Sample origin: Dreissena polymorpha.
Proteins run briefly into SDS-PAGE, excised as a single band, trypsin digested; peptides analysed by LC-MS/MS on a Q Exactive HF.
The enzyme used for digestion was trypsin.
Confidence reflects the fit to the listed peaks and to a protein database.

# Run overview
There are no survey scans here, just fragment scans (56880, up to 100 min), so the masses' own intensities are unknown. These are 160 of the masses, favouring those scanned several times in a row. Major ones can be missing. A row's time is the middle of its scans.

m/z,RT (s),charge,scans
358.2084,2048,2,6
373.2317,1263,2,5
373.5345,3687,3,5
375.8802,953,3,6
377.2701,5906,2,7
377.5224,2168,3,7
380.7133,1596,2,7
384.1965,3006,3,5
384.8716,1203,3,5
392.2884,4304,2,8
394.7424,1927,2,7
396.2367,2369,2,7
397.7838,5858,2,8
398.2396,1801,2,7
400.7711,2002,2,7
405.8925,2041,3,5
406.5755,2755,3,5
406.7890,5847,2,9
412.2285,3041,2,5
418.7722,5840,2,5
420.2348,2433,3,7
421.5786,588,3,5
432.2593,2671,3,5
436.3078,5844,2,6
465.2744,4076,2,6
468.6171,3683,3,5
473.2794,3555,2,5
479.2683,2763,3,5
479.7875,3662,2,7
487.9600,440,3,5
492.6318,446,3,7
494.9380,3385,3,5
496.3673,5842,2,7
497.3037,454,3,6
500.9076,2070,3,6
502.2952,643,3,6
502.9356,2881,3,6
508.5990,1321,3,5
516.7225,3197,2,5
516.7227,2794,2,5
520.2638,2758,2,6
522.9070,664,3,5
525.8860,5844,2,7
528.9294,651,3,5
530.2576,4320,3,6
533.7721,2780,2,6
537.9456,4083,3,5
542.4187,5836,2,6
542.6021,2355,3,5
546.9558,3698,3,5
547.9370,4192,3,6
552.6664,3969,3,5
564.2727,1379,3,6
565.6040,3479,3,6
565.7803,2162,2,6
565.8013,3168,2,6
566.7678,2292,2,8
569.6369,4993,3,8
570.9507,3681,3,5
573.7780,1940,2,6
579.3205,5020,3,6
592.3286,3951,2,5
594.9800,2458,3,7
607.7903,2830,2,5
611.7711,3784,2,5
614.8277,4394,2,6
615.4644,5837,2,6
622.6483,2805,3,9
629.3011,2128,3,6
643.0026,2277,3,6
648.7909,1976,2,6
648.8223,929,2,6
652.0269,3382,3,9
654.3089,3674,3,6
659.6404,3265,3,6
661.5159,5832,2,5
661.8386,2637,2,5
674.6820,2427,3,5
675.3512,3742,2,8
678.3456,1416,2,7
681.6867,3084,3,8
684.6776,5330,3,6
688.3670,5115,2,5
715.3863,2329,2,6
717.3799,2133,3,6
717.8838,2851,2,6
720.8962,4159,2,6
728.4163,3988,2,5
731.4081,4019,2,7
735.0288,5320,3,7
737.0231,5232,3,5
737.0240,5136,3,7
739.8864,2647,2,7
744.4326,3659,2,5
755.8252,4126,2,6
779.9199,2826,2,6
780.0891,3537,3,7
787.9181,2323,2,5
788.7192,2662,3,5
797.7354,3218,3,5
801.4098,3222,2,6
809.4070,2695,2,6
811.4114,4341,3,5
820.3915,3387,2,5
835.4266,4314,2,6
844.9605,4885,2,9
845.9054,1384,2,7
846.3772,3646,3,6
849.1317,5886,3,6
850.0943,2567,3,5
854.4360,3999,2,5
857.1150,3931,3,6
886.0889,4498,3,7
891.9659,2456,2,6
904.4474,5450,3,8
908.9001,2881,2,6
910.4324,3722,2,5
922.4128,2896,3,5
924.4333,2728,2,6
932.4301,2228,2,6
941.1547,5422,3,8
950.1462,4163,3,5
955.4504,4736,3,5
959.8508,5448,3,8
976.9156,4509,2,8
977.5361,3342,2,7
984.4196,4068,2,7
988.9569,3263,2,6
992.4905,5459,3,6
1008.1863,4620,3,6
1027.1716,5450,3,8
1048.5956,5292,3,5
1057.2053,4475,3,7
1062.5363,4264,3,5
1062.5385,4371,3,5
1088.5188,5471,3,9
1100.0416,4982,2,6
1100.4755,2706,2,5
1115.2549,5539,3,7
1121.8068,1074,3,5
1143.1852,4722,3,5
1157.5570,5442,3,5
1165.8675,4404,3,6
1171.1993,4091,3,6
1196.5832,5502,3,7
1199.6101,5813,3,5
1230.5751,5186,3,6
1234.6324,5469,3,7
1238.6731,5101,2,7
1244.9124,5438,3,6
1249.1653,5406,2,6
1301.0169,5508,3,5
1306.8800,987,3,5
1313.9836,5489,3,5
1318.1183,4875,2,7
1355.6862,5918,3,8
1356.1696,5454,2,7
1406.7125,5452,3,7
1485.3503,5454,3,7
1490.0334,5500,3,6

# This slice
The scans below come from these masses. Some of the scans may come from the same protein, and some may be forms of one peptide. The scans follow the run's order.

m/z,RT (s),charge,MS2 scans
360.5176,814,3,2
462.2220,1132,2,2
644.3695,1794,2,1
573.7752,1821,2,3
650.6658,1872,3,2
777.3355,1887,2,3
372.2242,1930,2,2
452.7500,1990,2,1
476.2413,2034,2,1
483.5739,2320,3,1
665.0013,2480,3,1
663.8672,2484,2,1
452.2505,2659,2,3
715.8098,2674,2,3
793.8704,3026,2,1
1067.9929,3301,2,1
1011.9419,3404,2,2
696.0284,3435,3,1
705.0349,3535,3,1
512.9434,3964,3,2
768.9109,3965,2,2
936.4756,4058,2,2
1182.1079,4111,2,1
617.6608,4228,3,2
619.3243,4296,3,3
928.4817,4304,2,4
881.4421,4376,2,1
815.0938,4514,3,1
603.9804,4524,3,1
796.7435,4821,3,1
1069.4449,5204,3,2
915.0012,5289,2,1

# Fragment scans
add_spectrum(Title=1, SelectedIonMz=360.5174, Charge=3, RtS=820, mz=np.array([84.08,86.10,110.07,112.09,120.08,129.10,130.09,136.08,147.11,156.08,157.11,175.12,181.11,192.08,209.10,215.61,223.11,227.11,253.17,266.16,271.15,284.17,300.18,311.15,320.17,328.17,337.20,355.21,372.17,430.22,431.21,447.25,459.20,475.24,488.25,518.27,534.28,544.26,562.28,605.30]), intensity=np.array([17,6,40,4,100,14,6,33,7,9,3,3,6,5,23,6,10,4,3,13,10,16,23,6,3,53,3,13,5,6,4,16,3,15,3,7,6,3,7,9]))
Assigned peaks: y1 +K (147.11), y2 +H (284.17), y3 +A (355.21), y4 +Y (518.27), y5 +S (605.30), b2 +RN (271.15), b3 +G (328.17), b4 +F (475.24), b5 +S (562.28), y1-H2O (129.10), y1-NH3 (130.09), y2-H2O (266.16), y3-H2O (337.20), b3-NH3 (311.15), b3-NH3²⁺ (156.08), b5-H2O (544.26), a3 (300.18), a4 (447.25), a5 (534.28), int. AH-CO (181.11), int. AH (209.10), int. YAH (372.17), int. SYAH (459.20), imm. K-NH3 (84.08), imm. H (110.07), imm. R-NH3 (112.09), imm. F (120.08), imm. Y (136.08)
Best hit: RNGFSYAHK [confident, 99%]

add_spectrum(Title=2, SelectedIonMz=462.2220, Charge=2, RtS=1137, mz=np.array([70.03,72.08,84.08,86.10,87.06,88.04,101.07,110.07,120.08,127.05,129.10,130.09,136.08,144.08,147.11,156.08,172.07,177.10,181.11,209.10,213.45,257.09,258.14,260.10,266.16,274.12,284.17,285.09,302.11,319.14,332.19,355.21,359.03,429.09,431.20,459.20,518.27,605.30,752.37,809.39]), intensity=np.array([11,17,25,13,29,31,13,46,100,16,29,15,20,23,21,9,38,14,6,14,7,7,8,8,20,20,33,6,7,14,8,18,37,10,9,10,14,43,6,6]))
Against scan 1, this peptide measures about 156.10 Da lighter. Recurring here: scan 1's y1, y2, y3, y4 and y5. Shifted by that mass: that scan's b3 to 172.07 (b2 here), b4 to 319.14 (b3 here).
Assigned peaks: y1 +K (147.11), y2 +H (284.17), y3 +A (355.21), y4 +Y (518.27), y5 +S (605.30), y6 +F (752.37), y7 +G (809.39), b2 +NG (172.07), b3 +F (319.14), y1-H2O (129.10), y1-NH3 (130.09), y2-H2O (266.16), b3-NH3 (302.11), a1 (87.06), a2 (144.08), int. AH-CO (181.11), int. AH (209.10), int. SYAH (459.20), imm. K-NH3 (84.08), imm. H (110.07), imm. F (120.08), imm. Y (136.08)
Best hit: NGFSYAHK [confident, 99%]

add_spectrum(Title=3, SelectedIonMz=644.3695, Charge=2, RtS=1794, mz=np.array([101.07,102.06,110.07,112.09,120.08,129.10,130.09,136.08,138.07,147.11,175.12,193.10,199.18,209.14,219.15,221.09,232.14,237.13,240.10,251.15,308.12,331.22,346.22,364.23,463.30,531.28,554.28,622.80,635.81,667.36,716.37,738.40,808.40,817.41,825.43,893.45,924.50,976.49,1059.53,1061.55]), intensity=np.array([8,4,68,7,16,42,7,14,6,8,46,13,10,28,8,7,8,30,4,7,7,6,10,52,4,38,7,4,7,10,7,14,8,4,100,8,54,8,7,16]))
Assigned peaks: y1 +R (175.12), y5 (554.28), y6 +L (667.36), y7 +A (738.40), y8 +S (825.43), y9 +V (924.50), y10 +H (1061.55), y10²⁺ (531.28), b3 +LIH (364.23), b4 +V (463.30), y8-NH3 (808.40), b3-H2O (346.22), a2 (199.18), int. HV-CO (209.14), int. HV (237.13), int. IH (251.15), imm. H (110.07), imm. R-NH3 (112.09)
Best hit: LIHVSALNAGHR [confident, 99%]

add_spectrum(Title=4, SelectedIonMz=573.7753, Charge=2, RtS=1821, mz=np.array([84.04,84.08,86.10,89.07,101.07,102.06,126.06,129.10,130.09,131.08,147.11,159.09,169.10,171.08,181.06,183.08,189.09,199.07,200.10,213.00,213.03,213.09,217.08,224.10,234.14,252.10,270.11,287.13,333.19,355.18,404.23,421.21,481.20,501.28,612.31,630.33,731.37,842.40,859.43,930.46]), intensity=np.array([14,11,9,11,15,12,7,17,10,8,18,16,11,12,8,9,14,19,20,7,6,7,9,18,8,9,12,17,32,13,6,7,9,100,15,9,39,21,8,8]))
Assigned peaks: y1 +K (147.11), y2 +W (333.19), y3 +A (404.23), y4 +P (501.28), y5 +E (630.33), y6 +T (731.37), y7 +Q (859.43), y8 +A (930.46), b2 +ES (217.08), y1-H2O (129.10), y1-NH3 (130.09), y5-H2O (612.31), y7-NH3 (842.40), y7-H2O²⁺ (421.21), b2-H2O (199.07), b3-H2O (270.11), a1 (102.06), a2 (189.09), int. PA (169.10), int. AQ (200.10), int. SAQ (287.13), int. PAW (355.18), imm. E-H2O (84.04), imm. K-NH3 (84.08), imm. Q (101.07), imm. W (159.09)
Best hit: ESAQTEPAWK [confident, 99%]

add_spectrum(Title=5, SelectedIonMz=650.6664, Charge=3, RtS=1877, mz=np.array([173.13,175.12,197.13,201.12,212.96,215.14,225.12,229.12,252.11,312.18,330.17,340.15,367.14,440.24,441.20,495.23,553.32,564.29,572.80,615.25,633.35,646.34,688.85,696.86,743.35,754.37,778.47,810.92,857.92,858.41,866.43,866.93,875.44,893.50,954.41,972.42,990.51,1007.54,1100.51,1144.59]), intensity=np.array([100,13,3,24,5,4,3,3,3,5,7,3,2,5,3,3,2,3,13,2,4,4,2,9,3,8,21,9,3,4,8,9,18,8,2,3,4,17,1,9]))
Assigned peaks: y1 +R (175.12), y3 +QH (440.24), y4 +I (553.32), y6 +KP (778.47), y7 +D (893.50), y8 +N (1007.54), y9 +H (1144.59), y9²⁺ (572.80), y10²⁺ +F (646.34), y11²⁺ +T (696.86), y12²⁺ +D (754.37), y13²⁺ +L (810.92), y14²⁺ +E (875.44), b2 +TV (201.12), b3 +E (330.17), y5-NH3 (633.35), y8-NH3 (990.51), y9-NH3²⁺ (564.29), y14-H2O²⁺ (866.43), a2 (173.13), int. VE (229.12), int. HN (252.11), int. HND (367.14), int. HNDK (495.23), y14-H2O²⁺ M+1 (866.93)
Best hit: TVELDTFHNDKPIQHR [confident, 99%]

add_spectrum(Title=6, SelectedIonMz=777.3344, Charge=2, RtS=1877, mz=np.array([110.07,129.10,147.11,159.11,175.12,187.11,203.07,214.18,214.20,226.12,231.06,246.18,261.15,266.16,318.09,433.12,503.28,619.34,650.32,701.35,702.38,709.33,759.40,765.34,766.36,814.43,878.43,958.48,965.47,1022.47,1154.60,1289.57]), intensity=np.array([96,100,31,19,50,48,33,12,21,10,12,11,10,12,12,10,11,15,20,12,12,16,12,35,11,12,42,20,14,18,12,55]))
Assigned peaks: y1 +K (147.11), y2 +V (246.18), y4 +EQ (503.28), y5 +M(+15.99) (650.32), y6 +D (765.34), y7 +L (878.43), y8 +S (965.47), y9 +G (1022.47), b2 +VS (187.11), y1-H2O (129.10), y6-CH4SO (701.35), y7-CH4SO (814.43), y9-CH4SO (958.48), a2 (159.11), int. SDD (318.09), int. SDDD (433.12)
Best hit: VSDDDGSLDM(+15.99)EQVK [confident, 99%]

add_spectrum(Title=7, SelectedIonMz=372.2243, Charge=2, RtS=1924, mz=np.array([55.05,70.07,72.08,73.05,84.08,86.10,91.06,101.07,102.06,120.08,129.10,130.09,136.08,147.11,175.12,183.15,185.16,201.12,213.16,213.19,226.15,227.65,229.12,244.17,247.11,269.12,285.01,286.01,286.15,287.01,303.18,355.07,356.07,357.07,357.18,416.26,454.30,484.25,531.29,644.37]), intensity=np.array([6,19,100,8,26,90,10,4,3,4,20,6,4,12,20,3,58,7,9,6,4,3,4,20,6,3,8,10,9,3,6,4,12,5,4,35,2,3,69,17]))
Assigned peaks: y1 +R (175.12), y3 +GA (303.18), y4 +L (416.26), y5 +D (531.29), b2 +IV (213.16), y3-NH3 (286.15), a2 (185.16), int. DL-CO (201.12), int. DL (229.12), int. DLGA (357.18), imm. V (72.08), imm. L/I (86.10)
Best hit: IVDLGAR [doubtful, 20%]; or LVDLGAR [doubtful, 20%]; or anything else [tentative, 60%]

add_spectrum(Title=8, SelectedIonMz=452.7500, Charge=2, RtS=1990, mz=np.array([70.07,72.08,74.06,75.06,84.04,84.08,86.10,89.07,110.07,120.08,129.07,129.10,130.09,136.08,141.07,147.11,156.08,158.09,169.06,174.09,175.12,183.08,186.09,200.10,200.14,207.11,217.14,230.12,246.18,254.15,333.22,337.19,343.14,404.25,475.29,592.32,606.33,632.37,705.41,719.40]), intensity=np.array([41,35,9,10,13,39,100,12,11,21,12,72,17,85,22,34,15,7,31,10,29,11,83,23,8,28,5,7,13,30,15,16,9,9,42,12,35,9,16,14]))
Assigned peaks: y1 +K (147.11), y2 +V (246.18), y3 +S (333.22), y4 +A (404.25), y5 +A (475.29), y6 +M (606.33), y7 +I (719.40), b2 +AN (186.09), y1-H2O (129.10), y1-NH3 (130.09), b2-NH3 (169.06), a2 (158.09), int. AAS (230.12), imm. V (72.08), imm. K-NH3 (84.08), imm. L/I (86.10)
Best hit: ANIMAASVK [confident, 99%]

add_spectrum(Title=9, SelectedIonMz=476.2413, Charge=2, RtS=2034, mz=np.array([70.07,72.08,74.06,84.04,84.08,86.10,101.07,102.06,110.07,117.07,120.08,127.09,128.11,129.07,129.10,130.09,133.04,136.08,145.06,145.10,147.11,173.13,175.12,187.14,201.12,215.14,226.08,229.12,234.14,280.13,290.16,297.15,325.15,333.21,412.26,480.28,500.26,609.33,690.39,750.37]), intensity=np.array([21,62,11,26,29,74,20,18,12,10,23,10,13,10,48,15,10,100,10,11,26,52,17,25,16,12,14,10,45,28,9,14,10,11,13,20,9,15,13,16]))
Assigned peaks: y1 +K (147.11), y2 +S (234.14), y3 +V (333.21), y4 +F (480.28), y5 +E (609.33), y1-H2O (129.10), y1-NH3 (130.09), b2-H2O (226.08), b3-H2O (325.15), a1 (102.06), imm. V (72.08), imm. E-H2O (84.04), imm. K-NH3 (84.08), imm. F (120.08)
Best hit: ENVEFVSK [confident, 99%]

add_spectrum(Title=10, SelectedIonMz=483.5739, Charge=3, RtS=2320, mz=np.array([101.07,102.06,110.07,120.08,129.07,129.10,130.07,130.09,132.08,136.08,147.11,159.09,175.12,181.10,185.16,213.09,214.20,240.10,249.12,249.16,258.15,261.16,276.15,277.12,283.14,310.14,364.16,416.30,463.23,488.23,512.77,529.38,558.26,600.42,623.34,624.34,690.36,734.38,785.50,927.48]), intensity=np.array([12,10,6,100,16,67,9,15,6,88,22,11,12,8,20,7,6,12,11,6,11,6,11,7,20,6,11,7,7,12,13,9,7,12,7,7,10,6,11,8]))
Assigned peaks: y1 +K (147.11), y2 +E (276.15), y4 +PD (488.23), y8 (927.48), y9²⁺ +P (512.77), y1-H2O (129.10), y1-NH3 (130.09), y2-H2O (258.15), a2 (283.14), int. PD (213.09), int. PPD (310.14), imm. E (102.06), imm. F (120.08), imm. Y (136.08)
Best hit: YFNPPDVKPDEK [fairly confident, 90%]

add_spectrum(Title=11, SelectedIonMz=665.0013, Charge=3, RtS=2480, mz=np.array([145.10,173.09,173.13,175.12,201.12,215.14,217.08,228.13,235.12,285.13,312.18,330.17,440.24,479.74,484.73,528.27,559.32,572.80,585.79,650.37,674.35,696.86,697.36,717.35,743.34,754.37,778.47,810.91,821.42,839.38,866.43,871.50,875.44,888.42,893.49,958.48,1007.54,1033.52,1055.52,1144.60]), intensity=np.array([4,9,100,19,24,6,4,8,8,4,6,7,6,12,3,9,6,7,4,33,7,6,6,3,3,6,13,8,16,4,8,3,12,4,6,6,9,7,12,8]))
Assigned peaks: none made
Best hit: none found

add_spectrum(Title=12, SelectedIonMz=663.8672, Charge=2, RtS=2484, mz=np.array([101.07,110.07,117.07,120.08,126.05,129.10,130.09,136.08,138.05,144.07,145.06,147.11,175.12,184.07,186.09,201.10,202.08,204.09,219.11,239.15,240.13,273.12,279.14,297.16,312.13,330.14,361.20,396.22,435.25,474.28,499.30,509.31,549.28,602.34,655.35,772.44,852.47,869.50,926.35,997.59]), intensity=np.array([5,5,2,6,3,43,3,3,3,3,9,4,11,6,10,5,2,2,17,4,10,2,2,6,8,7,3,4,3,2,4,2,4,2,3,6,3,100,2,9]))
Assigned peaks: y1 +R (175.12), y2 +W (361.20), y3 +I (474.28), y4 +Q (602.34), y6 +GL (772.44), y7 +P (869.50), y7²⁺ (435.25), y8 +K (997.59), y8²⁺ (499.30), b2 +GS (145.06), b3 +G (202.08), b4 +Q (330.14), y7-NH3 (852.47), b3-H2O (184.07), b4-H2O (312.13), a2 (117.07), precursor-NH3²⁺ (655.35), int. GQ (186.09), int. SGQ (273.12), int. PGLQ (396.22), int. PGLQI (509.31), imm. Q (101.07)
Best hit: GSGQKPGLQIWR [confident, 99%]

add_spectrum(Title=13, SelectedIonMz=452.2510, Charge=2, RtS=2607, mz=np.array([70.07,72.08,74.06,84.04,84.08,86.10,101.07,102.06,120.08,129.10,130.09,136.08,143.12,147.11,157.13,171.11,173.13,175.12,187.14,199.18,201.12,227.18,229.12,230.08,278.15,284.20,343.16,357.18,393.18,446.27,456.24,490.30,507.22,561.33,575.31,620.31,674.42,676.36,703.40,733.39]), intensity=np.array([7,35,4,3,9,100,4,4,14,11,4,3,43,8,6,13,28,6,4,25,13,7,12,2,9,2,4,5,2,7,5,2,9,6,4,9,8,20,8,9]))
Assigned peaks: y1 +K (147.11), y2 +M (278.15), y3 +D (393.18), y4 +N (507.22), y5 +L (620.31), y6 +L (733.39), b2 +AV (171.11), b3 +L (284.20), y1-H2O (129.10), y1-NH3 (130.09), a2 (143.12), int. LL-CO (199.18), int. LL (227.18), int. ND (230.08), int. LND (343.16), int. LLND (456.24), imm. V (72.08), imm. K-NH3 (84.08), imm. L/I (86.10)
Best hit: AVLLNDMK [confident, 99%]

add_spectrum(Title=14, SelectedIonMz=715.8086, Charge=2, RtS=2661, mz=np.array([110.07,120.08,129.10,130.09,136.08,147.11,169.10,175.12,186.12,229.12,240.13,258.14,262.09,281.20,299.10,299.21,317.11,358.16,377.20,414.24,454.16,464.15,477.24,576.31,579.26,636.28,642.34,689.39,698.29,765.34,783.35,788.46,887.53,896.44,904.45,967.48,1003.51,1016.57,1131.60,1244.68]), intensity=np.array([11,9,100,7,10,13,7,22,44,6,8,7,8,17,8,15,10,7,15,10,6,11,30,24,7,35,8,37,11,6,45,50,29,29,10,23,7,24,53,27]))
Assigned peaks: y1 +K (147.11), y3 +TE (377.20), y5 +SD (579.26), y6 +G (636.28), y7 +F (783.35), y8 +L (896.44), y9 +A (967.48), b3 +DSN (317.11), b4 +M(+15.99) (464.15), y1-H2O (129.10), y1-NH3 (130.09), y2-H2O (258.14), y7-H2O (765.34), b3-H2O (299.10), imm. F (120.08)
Best hit: DSNM(+15.99)ALFGSDTEK [confident, 99%]

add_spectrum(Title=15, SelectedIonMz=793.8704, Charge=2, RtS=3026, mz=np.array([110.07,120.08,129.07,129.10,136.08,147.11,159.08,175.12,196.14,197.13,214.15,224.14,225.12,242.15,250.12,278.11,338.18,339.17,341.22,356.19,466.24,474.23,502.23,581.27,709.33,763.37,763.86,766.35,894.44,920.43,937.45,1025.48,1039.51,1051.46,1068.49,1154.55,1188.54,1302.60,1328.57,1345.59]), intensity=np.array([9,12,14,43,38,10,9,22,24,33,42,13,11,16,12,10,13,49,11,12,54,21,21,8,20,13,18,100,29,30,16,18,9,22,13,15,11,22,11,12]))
Assigned peaks: y1 +R (175.12), y4 +SGF (466.24), y5 +D (581.27), y7 +GA (709.33), y8 +G (766.35), y9 +K(+43.01) (937.45), y10 +M (1068.49), y12 +NY (1345.59), b2 +QI (242.15), b3 +N (356.19), y9-NH3 (920.43), y10-NH3 (1051.46), y12-NH3 (1328.57), b2-H2O (224.14), b2-NH3 (225.12), b3-H2O (338.18), b3-NH3 (339.17), b4-NH3 (502.23), a2 (214.15), int. GA (129.07), int. NY-CO (250.12), int. NY (278.11), imm. F (120.08), imm. Y (136.08)
Best hit: QINYMK(+43.01)GGADSGFR [fairly confident, 90%]

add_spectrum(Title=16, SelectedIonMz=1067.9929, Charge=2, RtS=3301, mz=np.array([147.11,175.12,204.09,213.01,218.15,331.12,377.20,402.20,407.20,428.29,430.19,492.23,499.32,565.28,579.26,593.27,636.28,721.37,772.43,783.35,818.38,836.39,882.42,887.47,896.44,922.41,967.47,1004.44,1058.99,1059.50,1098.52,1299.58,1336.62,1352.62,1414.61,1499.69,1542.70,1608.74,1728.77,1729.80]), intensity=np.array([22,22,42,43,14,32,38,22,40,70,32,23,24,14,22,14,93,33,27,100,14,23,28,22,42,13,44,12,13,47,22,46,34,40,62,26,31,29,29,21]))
Against scan 14, the neutral mass is about 704.37 Da heavier. Recurring here: that scan's y1, y3, y5, y6, y7, y8 and y9.
Assigned peaks: y1 +K (147.11), y3 +TE (377.20), y4 +D (492.23), y5 +S (579.26), y6 +G (636.28), y7 +F (783.35), y8 +L (896.44), y9 +A (967.47), y10 +M (1098.52), y12 +SN (1299.58), y13 +D (1414.61), y14 +K (1542.70), y15 +W (1728.77), y16²⁺ +D (922.41), b3 +KYD (407.20), b4 +W (593.27), b5 +K (721.37), b6 +D (836.39), b11 (1352.62), b12 +F (1499.69), b6-H2O (818.38), a4 (565.28), precursor-H2O²⁺ (1058.99), precursor-NH3²⁺ (1059.50)
Best hit: KYDWKDSNMALFGSDTEK [confident, 99%]

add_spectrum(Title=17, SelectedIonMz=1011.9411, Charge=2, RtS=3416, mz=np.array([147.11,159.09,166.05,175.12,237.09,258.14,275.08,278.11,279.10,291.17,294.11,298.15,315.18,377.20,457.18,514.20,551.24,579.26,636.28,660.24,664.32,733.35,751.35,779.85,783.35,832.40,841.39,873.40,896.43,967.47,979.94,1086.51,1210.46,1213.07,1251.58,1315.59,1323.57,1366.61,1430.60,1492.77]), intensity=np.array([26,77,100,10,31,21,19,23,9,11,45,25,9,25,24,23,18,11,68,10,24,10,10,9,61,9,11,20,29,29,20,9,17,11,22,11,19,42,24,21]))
Against scan 14, this peptide measures about 592.27 Da heavier. The peaks in common include that scan's y1, y3, y5, y6, y7, y8 and y9.
Assigned peaks: y1 +K (147.11), y3 +TE (377.20), y5 +SD (579.26), y6 +G (636.28), y7 +F (783.35), y8 +L (896.43), y9 +A (967.47), y12 +SNM(+15.99) (1315.59), y13 +D (1430.60), y14²⁺ +K (779.85), b2 +YD (279.10), y2-H2O (258.14), y12-CH4SO (1251.58), y13-CH4SO (1366.61), precursor-CH4SO²⁺ (979.94), int. WK (315.18), imm. W (159.09)
Best hit: YDWKDSNM(+15.99)ALFGSDTEK [confident, 99%]

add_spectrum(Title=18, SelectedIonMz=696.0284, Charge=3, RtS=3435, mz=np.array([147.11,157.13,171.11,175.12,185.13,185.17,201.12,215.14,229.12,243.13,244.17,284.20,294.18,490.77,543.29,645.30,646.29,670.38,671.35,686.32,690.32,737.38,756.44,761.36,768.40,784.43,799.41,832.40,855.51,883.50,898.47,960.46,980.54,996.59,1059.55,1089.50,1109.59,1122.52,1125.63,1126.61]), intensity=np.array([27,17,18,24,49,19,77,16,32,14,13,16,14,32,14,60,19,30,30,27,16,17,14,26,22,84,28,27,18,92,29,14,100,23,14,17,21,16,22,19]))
Assigned peaks: y1 +K (147.11), y5 (543.29), y6 +M(+15.99) (690.32), y7 +A (761.36), y8 +A (832.40), y9 +Q (960.46), y10 +E (1089.50), b6 (671.35), b7 +I (784.43), b8 +V (883.50), b9 +L (996.59), b10 +E (1125.63), y8-CH4SO (768.40)
Best hit: GRNIETIVLEQAAM(+15.99)SATHK at M+1 [confident, 99%]

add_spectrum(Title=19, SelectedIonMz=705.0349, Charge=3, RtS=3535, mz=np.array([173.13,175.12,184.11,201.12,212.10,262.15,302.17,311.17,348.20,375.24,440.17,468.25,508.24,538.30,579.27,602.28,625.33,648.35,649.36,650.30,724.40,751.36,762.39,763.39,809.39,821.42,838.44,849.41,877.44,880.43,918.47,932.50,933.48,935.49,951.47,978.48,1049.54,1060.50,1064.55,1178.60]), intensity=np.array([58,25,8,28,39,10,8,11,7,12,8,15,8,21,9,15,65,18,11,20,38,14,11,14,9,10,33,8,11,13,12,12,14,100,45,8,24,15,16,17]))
Assigned peaks: y1 +R (175.12), y2 +S (262.15), y3 +L (375.24), y4 +Y (538.30), y5 +S (625.33), y6 +V (724.40), y7 +N (838.44), y8 +P (935.49), y8²⁺ (468.25), y9 +N (1049.54), b2 +SI (201.12), b3 +T (302.17), b6 +PLH (649.36), b7 +C(+57.02) (809.39), b8 +A (880.43), b9 +A (951.47), b10 +I (1064.55), b11 +N (1178.60), y7-NH3 (821.42), y8-NH3 (918.47), a2 (173.13), int. NP-CO (184.11), int. NP (212.10), int. PNV (311.17), int. PLH (348.20), int. HC(+57.02)AA (440.17), int. PLHC(+57.02)A (579.27)
Best hit: SITPLHC(+57.02)AAINPNVSYLSR [confident, 99%]

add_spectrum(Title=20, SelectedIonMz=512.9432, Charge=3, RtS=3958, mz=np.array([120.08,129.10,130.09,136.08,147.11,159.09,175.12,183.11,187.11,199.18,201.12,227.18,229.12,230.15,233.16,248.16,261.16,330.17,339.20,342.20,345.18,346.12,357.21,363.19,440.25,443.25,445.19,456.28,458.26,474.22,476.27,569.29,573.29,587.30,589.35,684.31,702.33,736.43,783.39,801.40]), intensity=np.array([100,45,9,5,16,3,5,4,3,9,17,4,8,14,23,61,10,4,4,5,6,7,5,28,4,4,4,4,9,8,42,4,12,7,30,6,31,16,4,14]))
Assigned peaks: y1 +K (147.11), y2 +T (248.16), y3 +D (363.19), y4 +I (476.27), y5 +I (589.35), y6 +F (736.43), b2 +DL (229.12), b3 +K (357.21), b4 +T (458.26), b5 +E (587.30), b6 +D (702.33), b7 +V (801.40), y1-H2O (129.10), y1-NH3 (130.09), y2-H2O (230.15), y3-H2O (345.18), b3-H2O (339.20), b4-H2O (440.25), b5-H2O (569.29), b6-H2O (684.31), b7-H2O (783.39), a2 (201.12), int. II-CO (199.18), int. II (227.18), int. FI-CO (233.16), int. FI (261.16), int. IDT (330.17), int. IID (342.20), int. IIDT (443.25), int. TEDV (445.19), int. KTED (474.22), imm. F (120.08)
Best hit: DLKTEDVFIIDTK [confident, 99%]

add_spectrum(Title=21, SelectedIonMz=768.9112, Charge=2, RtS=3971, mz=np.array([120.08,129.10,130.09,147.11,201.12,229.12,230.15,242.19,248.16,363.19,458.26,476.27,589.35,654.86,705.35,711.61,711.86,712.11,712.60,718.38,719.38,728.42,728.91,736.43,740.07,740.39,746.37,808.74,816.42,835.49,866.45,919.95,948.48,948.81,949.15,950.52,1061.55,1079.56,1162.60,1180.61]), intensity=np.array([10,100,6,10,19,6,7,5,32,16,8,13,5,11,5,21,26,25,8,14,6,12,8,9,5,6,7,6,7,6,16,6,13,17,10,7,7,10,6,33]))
Same neutral mass as scan 20, at another charge and at about the same time. Recurring here: scan 20's b2, b4, y1, y2, y3, y4, y5 and y6.
Assigned peaks: y1 +K (147.11), y2 +T (248.16), y3 +D (363.19), y4 +I (476.27), y5 +I (589.35), y6 +F (736.43), y7 +V (835.49), y8 +D (950.52), y9 +E (1079.56), y10 +T (1180.61), y11²⁺ +K (654.86), b2 +DL (229.12), b4 +KT (458.26), b9 (1061.55), y1-H2O (129.10), y1-NH3 (130.09), y2-H2O (230.15), y10-H2O (1162.60), a2 (201.12), int. LK (242.19), imm. F (120.08)
Best hit: DLKTEDVFIIDTK [confident, 99%]

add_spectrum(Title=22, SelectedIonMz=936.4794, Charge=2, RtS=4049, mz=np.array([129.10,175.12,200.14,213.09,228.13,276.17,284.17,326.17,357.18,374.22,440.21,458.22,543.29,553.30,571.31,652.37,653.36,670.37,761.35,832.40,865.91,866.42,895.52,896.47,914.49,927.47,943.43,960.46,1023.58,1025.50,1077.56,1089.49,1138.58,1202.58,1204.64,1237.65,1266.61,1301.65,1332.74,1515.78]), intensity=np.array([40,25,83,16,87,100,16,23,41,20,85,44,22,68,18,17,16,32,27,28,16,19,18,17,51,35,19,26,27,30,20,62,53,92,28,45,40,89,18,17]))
Assigned peaks: y2 +HK (284.17), y5 +SAT (543.29), y7 +AM(+15.99) (761.35), y8 +A (832.40), y9 +Q (960.46), y10 +E (1089.49), y11 +L (1202.58), y12 +V (1301.65), y14 +TI (1515.78), b2 +NI (228.13), b3 +E (357.18), b4 +T (458.22), b5 +I (571.31), b6 +V (670.37), y1-H2O (129.10), y9-NH3 (943.43), y10-CH4SO (1025.50), y11-CH4SO (1138.58), y12-CH4SO (1237.65), b4-H2O (440.21), b5-H2O (553.30), b6-H2O (652.37), b6-NH3 (653.36), a2 (200.14), precursor-H2O²⁺ (927.47)
Best hit: NIETIVLEQAAM(+15.99)SATHK [confident, 99%]

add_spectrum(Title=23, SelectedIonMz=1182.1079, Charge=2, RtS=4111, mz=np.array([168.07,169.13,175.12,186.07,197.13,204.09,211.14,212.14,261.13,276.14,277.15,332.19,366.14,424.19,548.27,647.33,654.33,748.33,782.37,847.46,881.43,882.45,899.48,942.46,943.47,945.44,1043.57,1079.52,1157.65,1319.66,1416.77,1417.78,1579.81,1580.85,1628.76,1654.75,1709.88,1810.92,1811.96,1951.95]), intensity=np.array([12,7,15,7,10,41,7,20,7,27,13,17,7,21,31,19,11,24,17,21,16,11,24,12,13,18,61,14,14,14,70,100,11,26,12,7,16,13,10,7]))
Assigned peaks: y3 +GQK (332.19), y5 +SE (548.27), y6 +V (647.33), y8 +SI (847.46), y10 +PV (1043.57), y13 +PYL (1416.77), b2 +YL (277.15), b3 +M(+15.99) (424.19), b6 +KTE (782.37), b7 +Y (945.44), y13 M+1 (1417.78)
Best hit: YLM(+15.99)KTEYPYLPVSIVSEGQK at M+2 [fairly confident, 90%]

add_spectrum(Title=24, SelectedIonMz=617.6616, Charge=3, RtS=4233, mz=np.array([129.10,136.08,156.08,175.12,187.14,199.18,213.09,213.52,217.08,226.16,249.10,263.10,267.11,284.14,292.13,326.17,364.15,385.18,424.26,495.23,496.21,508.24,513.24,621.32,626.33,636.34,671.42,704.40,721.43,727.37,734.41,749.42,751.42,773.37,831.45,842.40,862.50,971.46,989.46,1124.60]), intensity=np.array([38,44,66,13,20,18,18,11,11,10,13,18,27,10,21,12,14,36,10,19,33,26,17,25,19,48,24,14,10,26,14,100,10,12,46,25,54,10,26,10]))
Assigned peaks: y1 +H (156.08), y2 +Q (284.14), y3 +T (385.18), y4 +Q (513.24), y5 +L (626.33), y6 +T (727.37), y7 +D (842.40), b2 +KP (226.16), b4 +PT (424.26), b6 +PD (636.34), b7 +I (749.42), b8 +I (862.50), b10 +FD (1124.60), y2-NH3 (267.11), y4-H2O (495.23), y4-NH3 (496.21), y8-H2O (971.46), a7 (721.43), int. PD (213.09), int. DT (217.08), int. FD (263.10), int. PDI (326.17), int. FDT (364.15), int. PPTPD (508.24), int. PPTPDI (621.32)
Best hit: KPPTPDIIFDTLQTQH [confident, 99%]

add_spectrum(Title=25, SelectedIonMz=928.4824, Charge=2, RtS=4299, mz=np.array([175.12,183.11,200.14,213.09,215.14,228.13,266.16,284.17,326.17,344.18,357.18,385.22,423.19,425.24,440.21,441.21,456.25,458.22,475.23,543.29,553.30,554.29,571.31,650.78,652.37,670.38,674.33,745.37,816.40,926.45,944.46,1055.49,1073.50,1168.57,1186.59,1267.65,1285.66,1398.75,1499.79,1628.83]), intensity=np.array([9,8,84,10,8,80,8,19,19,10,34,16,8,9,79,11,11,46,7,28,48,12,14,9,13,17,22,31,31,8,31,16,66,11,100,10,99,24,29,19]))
Relative to scan 22, this peptide measures about 15.99 Da lighter. Recurring here: that scan's b2, b3, b4, b5, b6, y2 and y5. Moved by the same mass: that scan's y7 to 745.37, y8 to 816.40, y9 to 944.46, y10 to 1073.50, y11 to 1186.59.
Assigned peaks: y2 +HK (284.17), y3 +T (385.22), y4 +A (456.25), y5 +S (543.29), y6 +M (674.33), y7 +A (745.37), y8 +A (816.40), y9 +Q (944.46), y10 +E (1073.50), y11 +L (1186.59), y12 +V (1285.66), y13 +I (1398.75), y14 +T (1499.79), y15 +E (1628.83), b2 +NI (228.13), b3 +E (357.18), b4 +T (458.22), b5 +I (571.31), b6 +V (670.38), y2-H2O (266.16), y9-H2O (926.45), y10-H2O (1055.49), y11-H2O (1168.57), y12-H2O (1267.65), b4-H2O (440.21), b5-H2O (553.30), b6-H2O (652.37), a2 (200.14), int. TI (215.14), int. IET-H2O (326.17), int. IET (344.18)
Best hit: NIETIVLEQAAMSATHK [confident, 99%]

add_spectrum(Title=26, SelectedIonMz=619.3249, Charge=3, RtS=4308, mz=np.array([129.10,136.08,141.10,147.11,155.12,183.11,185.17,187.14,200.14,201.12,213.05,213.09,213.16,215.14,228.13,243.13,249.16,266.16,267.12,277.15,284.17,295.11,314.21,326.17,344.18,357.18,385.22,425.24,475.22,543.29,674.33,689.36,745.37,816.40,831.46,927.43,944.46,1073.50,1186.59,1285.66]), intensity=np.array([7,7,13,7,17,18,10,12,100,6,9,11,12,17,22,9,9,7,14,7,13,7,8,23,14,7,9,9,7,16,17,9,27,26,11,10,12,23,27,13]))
The same neutral mass as scan 25, in a different charge state and at about the same time. The peaks in common include that scan's y5, y6, y7, y8, y9, y10, y11 and y12.
Assigned peaks: y1 +K (147.11), y2 +H (284.17), y3 +T (385.22), y5 +SA (543.29), y6 +M (674.33), y7 +A (745.37), y8 +A (816.40), y9 +Q (944.46), y10 +E (1073.50), y11 +L (1186.59), y12 +V (1285.66), b2 +NI (228.13), b3 +E (357.18), y1-H2O (129.10), y2-H2O (266.16), y9-NH3 (927.43), a2 (200.14), int. IV-CO (185.17), int. TI-CO (187.14), int. IV (213.16), int. TI (215.14), int. IE (243.13), int. TIV (314.21), int. IET-H2O (326.17), int. IET (344.18)
Best hit: NIETIVLEQAAMSATHK [confident, 99%]

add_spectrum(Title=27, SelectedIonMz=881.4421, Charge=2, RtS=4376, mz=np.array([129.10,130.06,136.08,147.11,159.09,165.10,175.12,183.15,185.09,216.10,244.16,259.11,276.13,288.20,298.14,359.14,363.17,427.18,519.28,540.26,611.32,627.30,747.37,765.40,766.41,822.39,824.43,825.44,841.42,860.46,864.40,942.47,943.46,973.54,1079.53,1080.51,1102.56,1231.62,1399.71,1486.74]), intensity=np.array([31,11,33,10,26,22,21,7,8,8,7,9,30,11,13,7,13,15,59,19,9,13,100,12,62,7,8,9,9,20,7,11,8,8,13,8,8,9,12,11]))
Assigned peaks: y1 +K (147.11), y5 (519.28), y7 +PM (747.37), y8 +I (860.46), y9 +L (973.54), y10 +E (1102.56), y11 +E (1231.62), y13 +PA (1399.71), y14 +S (1486.74), b2 +FQ (276.13), b3 +S (363.17), y1-H2O (129.10), b2-NH3 (259.11), int. SP (185.09), int. QS (216.10), int. PAE (298.14), int. PAEE (427.18), int. PAEEL (540.26)
Best hit: FQSPAEELIPMPSTSK [confident, 99%]

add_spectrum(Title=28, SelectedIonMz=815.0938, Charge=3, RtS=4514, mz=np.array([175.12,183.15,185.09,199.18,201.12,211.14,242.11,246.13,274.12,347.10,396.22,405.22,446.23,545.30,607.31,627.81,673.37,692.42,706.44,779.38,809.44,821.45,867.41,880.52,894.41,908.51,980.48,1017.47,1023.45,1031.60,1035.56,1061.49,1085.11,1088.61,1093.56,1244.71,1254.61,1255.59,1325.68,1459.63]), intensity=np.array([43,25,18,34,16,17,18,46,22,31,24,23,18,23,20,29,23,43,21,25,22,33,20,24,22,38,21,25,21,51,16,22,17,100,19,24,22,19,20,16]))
Assigned peaks: y1 +R (175.12), y5 (692.42), y6 +E (821.45), y8 +PL (1031.60), y9 +G (1088.61), y11 +GV (1244.71), b7 (809.44), b7²⁺ (405.22), b8 +V (908.51), b11 +C(+57.02)EG (1254.61), b11²⁺ (627.81), b7-H2O²⁺ (396.22), int. PI-CO (183.15), int. PI (211.14), int. C(+57.02)EG (347.10)
Best hit: RPIHFSAVC(+57.02)EGVGPLEYLLQR at M+2 [fairly confident, 90%]

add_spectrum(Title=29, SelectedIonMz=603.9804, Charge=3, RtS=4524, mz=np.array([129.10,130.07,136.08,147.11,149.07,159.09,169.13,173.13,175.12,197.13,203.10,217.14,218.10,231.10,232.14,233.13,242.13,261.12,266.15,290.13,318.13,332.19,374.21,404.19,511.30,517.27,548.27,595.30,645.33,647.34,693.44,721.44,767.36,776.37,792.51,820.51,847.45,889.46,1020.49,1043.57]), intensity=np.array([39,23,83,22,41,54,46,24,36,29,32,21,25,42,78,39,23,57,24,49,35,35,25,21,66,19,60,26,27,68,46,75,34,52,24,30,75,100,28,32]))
Assigned peaks: y1 +K (147.11), y3 +GQ (332.19), y5 +SE (548.27), y6 +V (647.34), y8 +SI (847.45), y10 +PV (1043.57), b2 +TE (231.10), b6 (767.36), y1-H2O (129.10), a2 (203.10), int. PYL (374.21), imm. Y (136.08)
Best hit: TEYPYLPVSIVSEGQK [fairly confident, 90%]

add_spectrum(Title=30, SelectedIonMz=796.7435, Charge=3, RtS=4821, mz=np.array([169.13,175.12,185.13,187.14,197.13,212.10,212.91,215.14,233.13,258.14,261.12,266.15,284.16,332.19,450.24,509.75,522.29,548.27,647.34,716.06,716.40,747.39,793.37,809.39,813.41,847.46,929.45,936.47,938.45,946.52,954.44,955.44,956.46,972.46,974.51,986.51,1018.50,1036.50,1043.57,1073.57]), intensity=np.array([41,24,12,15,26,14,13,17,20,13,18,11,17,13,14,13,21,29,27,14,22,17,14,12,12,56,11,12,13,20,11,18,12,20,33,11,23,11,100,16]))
Assigned peaks: y3 +GQK (332.19), y5 +SE (548.27), y6 +V (647.34), y8 +SI (847.46), y9 +V (946.52), y10 +P (1043.57), y10²⁺ (522.29), b6 (809.39), b7 +Y (972.46), y2-NH3 (258.14), b7-H2O (954.44), b7-NH3 (955.44), int. PV-CO (169.13), int. PV (197.13), int. YP-CO (233.13), int. YP (261.12), int. PVS-H2O (266.15), int. PVS (284.16)
Best hit: YLMK(+43.01)TEYPYLPVSIVSEGQK [doubtful, 20%]; or (+43.01)-YLMKTEYPYLPVSIVSEGQK [doubtful, 15%]; or anything else [leaning, 65%]

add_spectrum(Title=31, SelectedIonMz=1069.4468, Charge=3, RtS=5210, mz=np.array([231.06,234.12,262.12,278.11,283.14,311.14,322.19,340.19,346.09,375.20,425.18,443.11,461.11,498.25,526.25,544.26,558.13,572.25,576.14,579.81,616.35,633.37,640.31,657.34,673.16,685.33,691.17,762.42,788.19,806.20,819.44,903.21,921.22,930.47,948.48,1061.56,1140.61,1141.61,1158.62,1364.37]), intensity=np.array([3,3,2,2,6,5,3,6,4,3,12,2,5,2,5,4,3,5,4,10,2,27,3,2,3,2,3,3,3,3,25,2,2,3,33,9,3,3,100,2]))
Assigned peaks: y2 +FR (322.19), y5 +PTL (633.37), y6 +E (762.42), y7 +G (819.44), y8 +E (948.48), y9 +I (1061.56), y10 +P (1158.62), y10²⁺ (579.81), b2 +FY (311.14), b3 +N (425.18), b4 +F (572.25), b5 +L (685.33), y5-NH3 (616.35), y8-H2O (930.47), y10-H2O (1140.61), a2 (283.14), a4 (544.26), a5 (657.34), int. DD (231.06), int. NF-CO (234.12), int. NF (262.12), int. YN (278.11), int. PIE (340.19), int. DDD (346.09), int. NFL (375.20), int. DDDD (461.11), int. PIEGE (526.25), y10-H2O M+1 (1141.61)
Best hit: FYNFLDDDDDDDDDDNVPIEGEPTLFR [fairly confident, 90%]

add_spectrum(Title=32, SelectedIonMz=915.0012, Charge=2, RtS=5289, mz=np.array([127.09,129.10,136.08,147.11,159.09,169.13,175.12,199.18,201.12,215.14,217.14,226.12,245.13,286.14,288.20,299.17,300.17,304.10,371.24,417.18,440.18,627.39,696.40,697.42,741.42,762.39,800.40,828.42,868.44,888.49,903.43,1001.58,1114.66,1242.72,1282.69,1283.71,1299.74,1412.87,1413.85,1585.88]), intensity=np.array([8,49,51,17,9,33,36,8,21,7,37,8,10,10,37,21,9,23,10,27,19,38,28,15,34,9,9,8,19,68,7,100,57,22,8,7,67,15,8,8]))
Assigned peaks: y1 +R (175.12), y2 +L (288.20), y5 +PIE (627.39), y6 +N (741.42), y7 +F (888.49), y8 +L (1001.58), y9 +I (1114.66), y10 +Q (1242.72), y11 +G (1299.74), b2 +LM (245.13), b4 +GD (417.18), b8 (828.42), a2 (217.14), int. GDL (286.14), int. LGQ (299.17), int. MGD (304.10)
Best hit: LMGDLGQILFNPIELR [confident, 99%]

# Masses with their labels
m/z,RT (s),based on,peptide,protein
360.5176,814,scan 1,RNGFSYAHK,Actin-modulator (A0A9D4RVD9)
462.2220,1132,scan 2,NGFSYAHK,Actin-modulator (A0A9D4RVD9)
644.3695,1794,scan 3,LIHVSALNAGHR,"NADH dehydrogenase [ubiquinone] 1 alpha subcomplex subunit 9, mitochondrial (A0A9D4N7I3)"
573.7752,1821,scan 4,ESAQTEPAWK,Actin-modulator (A0A9D4RVD9)
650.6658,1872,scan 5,TVELDTFHNDKPIQHR,Actin-modulator (A0A9D4RVD9)
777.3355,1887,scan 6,VSDDDGSLDM(+15.99)EQVK,Actin-modulator (A0A9D4RVD9)
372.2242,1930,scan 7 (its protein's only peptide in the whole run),IVDLGAR (only a guess),"Leucine-rich repeat-containing protein 9 (A0A9D4LAA3), if the peptide is right (rests on one peptide)"
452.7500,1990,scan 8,ANIMAASVK,Uncharacterized protein (A0A9D4LA25)
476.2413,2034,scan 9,ENVEFVSK,Uncharacterized protein (A0A9D4LA25)
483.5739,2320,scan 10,YFNPPDVKPDEK,Uncharacterized protein (A0A9D3YQJ7)
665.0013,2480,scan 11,unassigned,-
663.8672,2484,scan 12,GSGQKPGLQIWR,Actin-modulator (A0A9D4RVD9)
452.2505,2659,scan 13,AVLLNDMK,Uncharacterized protein (A0A9D4LA25)
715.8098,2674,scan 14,DSNM(+15.99)ALFGSDTEK,Actin-modulator (A0A9D4RVD9)
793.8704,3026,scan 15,QINYMK(+43.01)GGADSGFR,Actin-modulator (A0A9D4RVD9)
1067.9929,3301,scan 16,KYDWKDSNMALFGSDTEK,Actin-modulator (A0A9D4RVD9)
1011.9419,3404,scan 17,YDWKDSNM(+15.99)ALFGSDTEK,Actin-modulator (A0A9D4RVD9)
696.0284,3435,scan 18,GRNIETIVLEQAAM(+15.99)SATHK at M+1,Actin-modulator (A0A9D4RVD9)
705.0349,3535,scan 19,SITPLHC(+57.02)AAINPNVSYLSR,Uncharacterized protein (A0A9D4LA25)
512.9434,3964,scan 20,DLKTEDVFIIDTK,Actin-modulator (A0A9D4RVD9)
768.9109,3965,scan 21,DLKTEDVFIIDTK,Actin-modulator (A0A9D4RVD9)
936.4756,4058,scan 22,NIETIVLEQAAM(+15.99)SATHK,Actin-modulator (A0A9D4RVD9)
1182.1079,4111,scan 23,YLM(+15.99)KTEYPYLPVSIVSEGQK at M+2,Actin-modulator (A0A9D4RVD9)
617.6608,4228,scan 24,KPPTPDIIFDTLQTQH,"NADH dehydrogenase [ubiquinone] 1 alpha subcomplex subunit 9, mitochondrial (A0A9D4N7I3)"
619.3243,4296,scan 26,NIETIVLEQAAMSATHK,Actin-modulator (A0A9D4RVD9)
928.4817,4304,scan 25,NIETIVLEQAAMSATHK,Actin-modulator (A0A9D4RVD9)
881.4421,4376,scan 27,FQSPAEELIPMPSTSK,Uncharacterized protein (A0A9D4LA25)
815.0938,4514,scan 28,RPIHFSAVC(+57.02)EGVGPLEYLLQR at M+2,Uncharacterized protein (A0A9D4LA25)
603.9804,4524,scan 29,TEYPYLPVSIVSEGQK,Actin-modulator (A0A9D4RVD9)
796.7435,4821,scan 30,YLMK(+43.01)TEYPYLPVSIVSEGQK (only a guess),"Actin-modulator (A0A9D4RVD9), if the peptide is right"
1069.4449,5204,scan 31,FYNFLDDDDDDDDDDNVPIEGEPTLFR,Actin-modulator (A0A9D4RVD9)
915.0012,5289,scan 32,LMGDLGQILFNPIELR,"NADH dehydrogenase [ubiquinone] 1 alpha subcomplex subunit 9, mitochondrial (A0A9D4N7I3)"

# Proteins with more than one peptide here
- Scans 1, 2, 4, 5, 6, 12, 14, 15, 16, 17, 18, 20, 21, 22, 23, 25, 26, 29 and 31: 16 peptides of Actin-modulator (DPMN_004108, A0A9D4RVD9). These scans cover residues 60-77, 82-103, 164-179, 195-208, 283-342, 350-362 and 379-407 of its 419 residues. Scan 30 may belong here too.
- Scans 3, 24 and 32: 3 peptides of NADH dehydrogenase [ubiquinone] 1 alpha subcomplex subunit 9, mitochondrial (DPMN_015307, A0A9D4N7I3). These scans cover residues 84-99, 152-163 and 383-398 of its 398 residues.
- Scans 8, 9, 13, 19, 27 and 28: 6 peptides of Uncharacterized protein (DPMN_097163, A0A9D4LA25). These scans cover residues 60-75, 276-283, 293-300, 491-499, 507-525 and 542-562 of its 613 residues.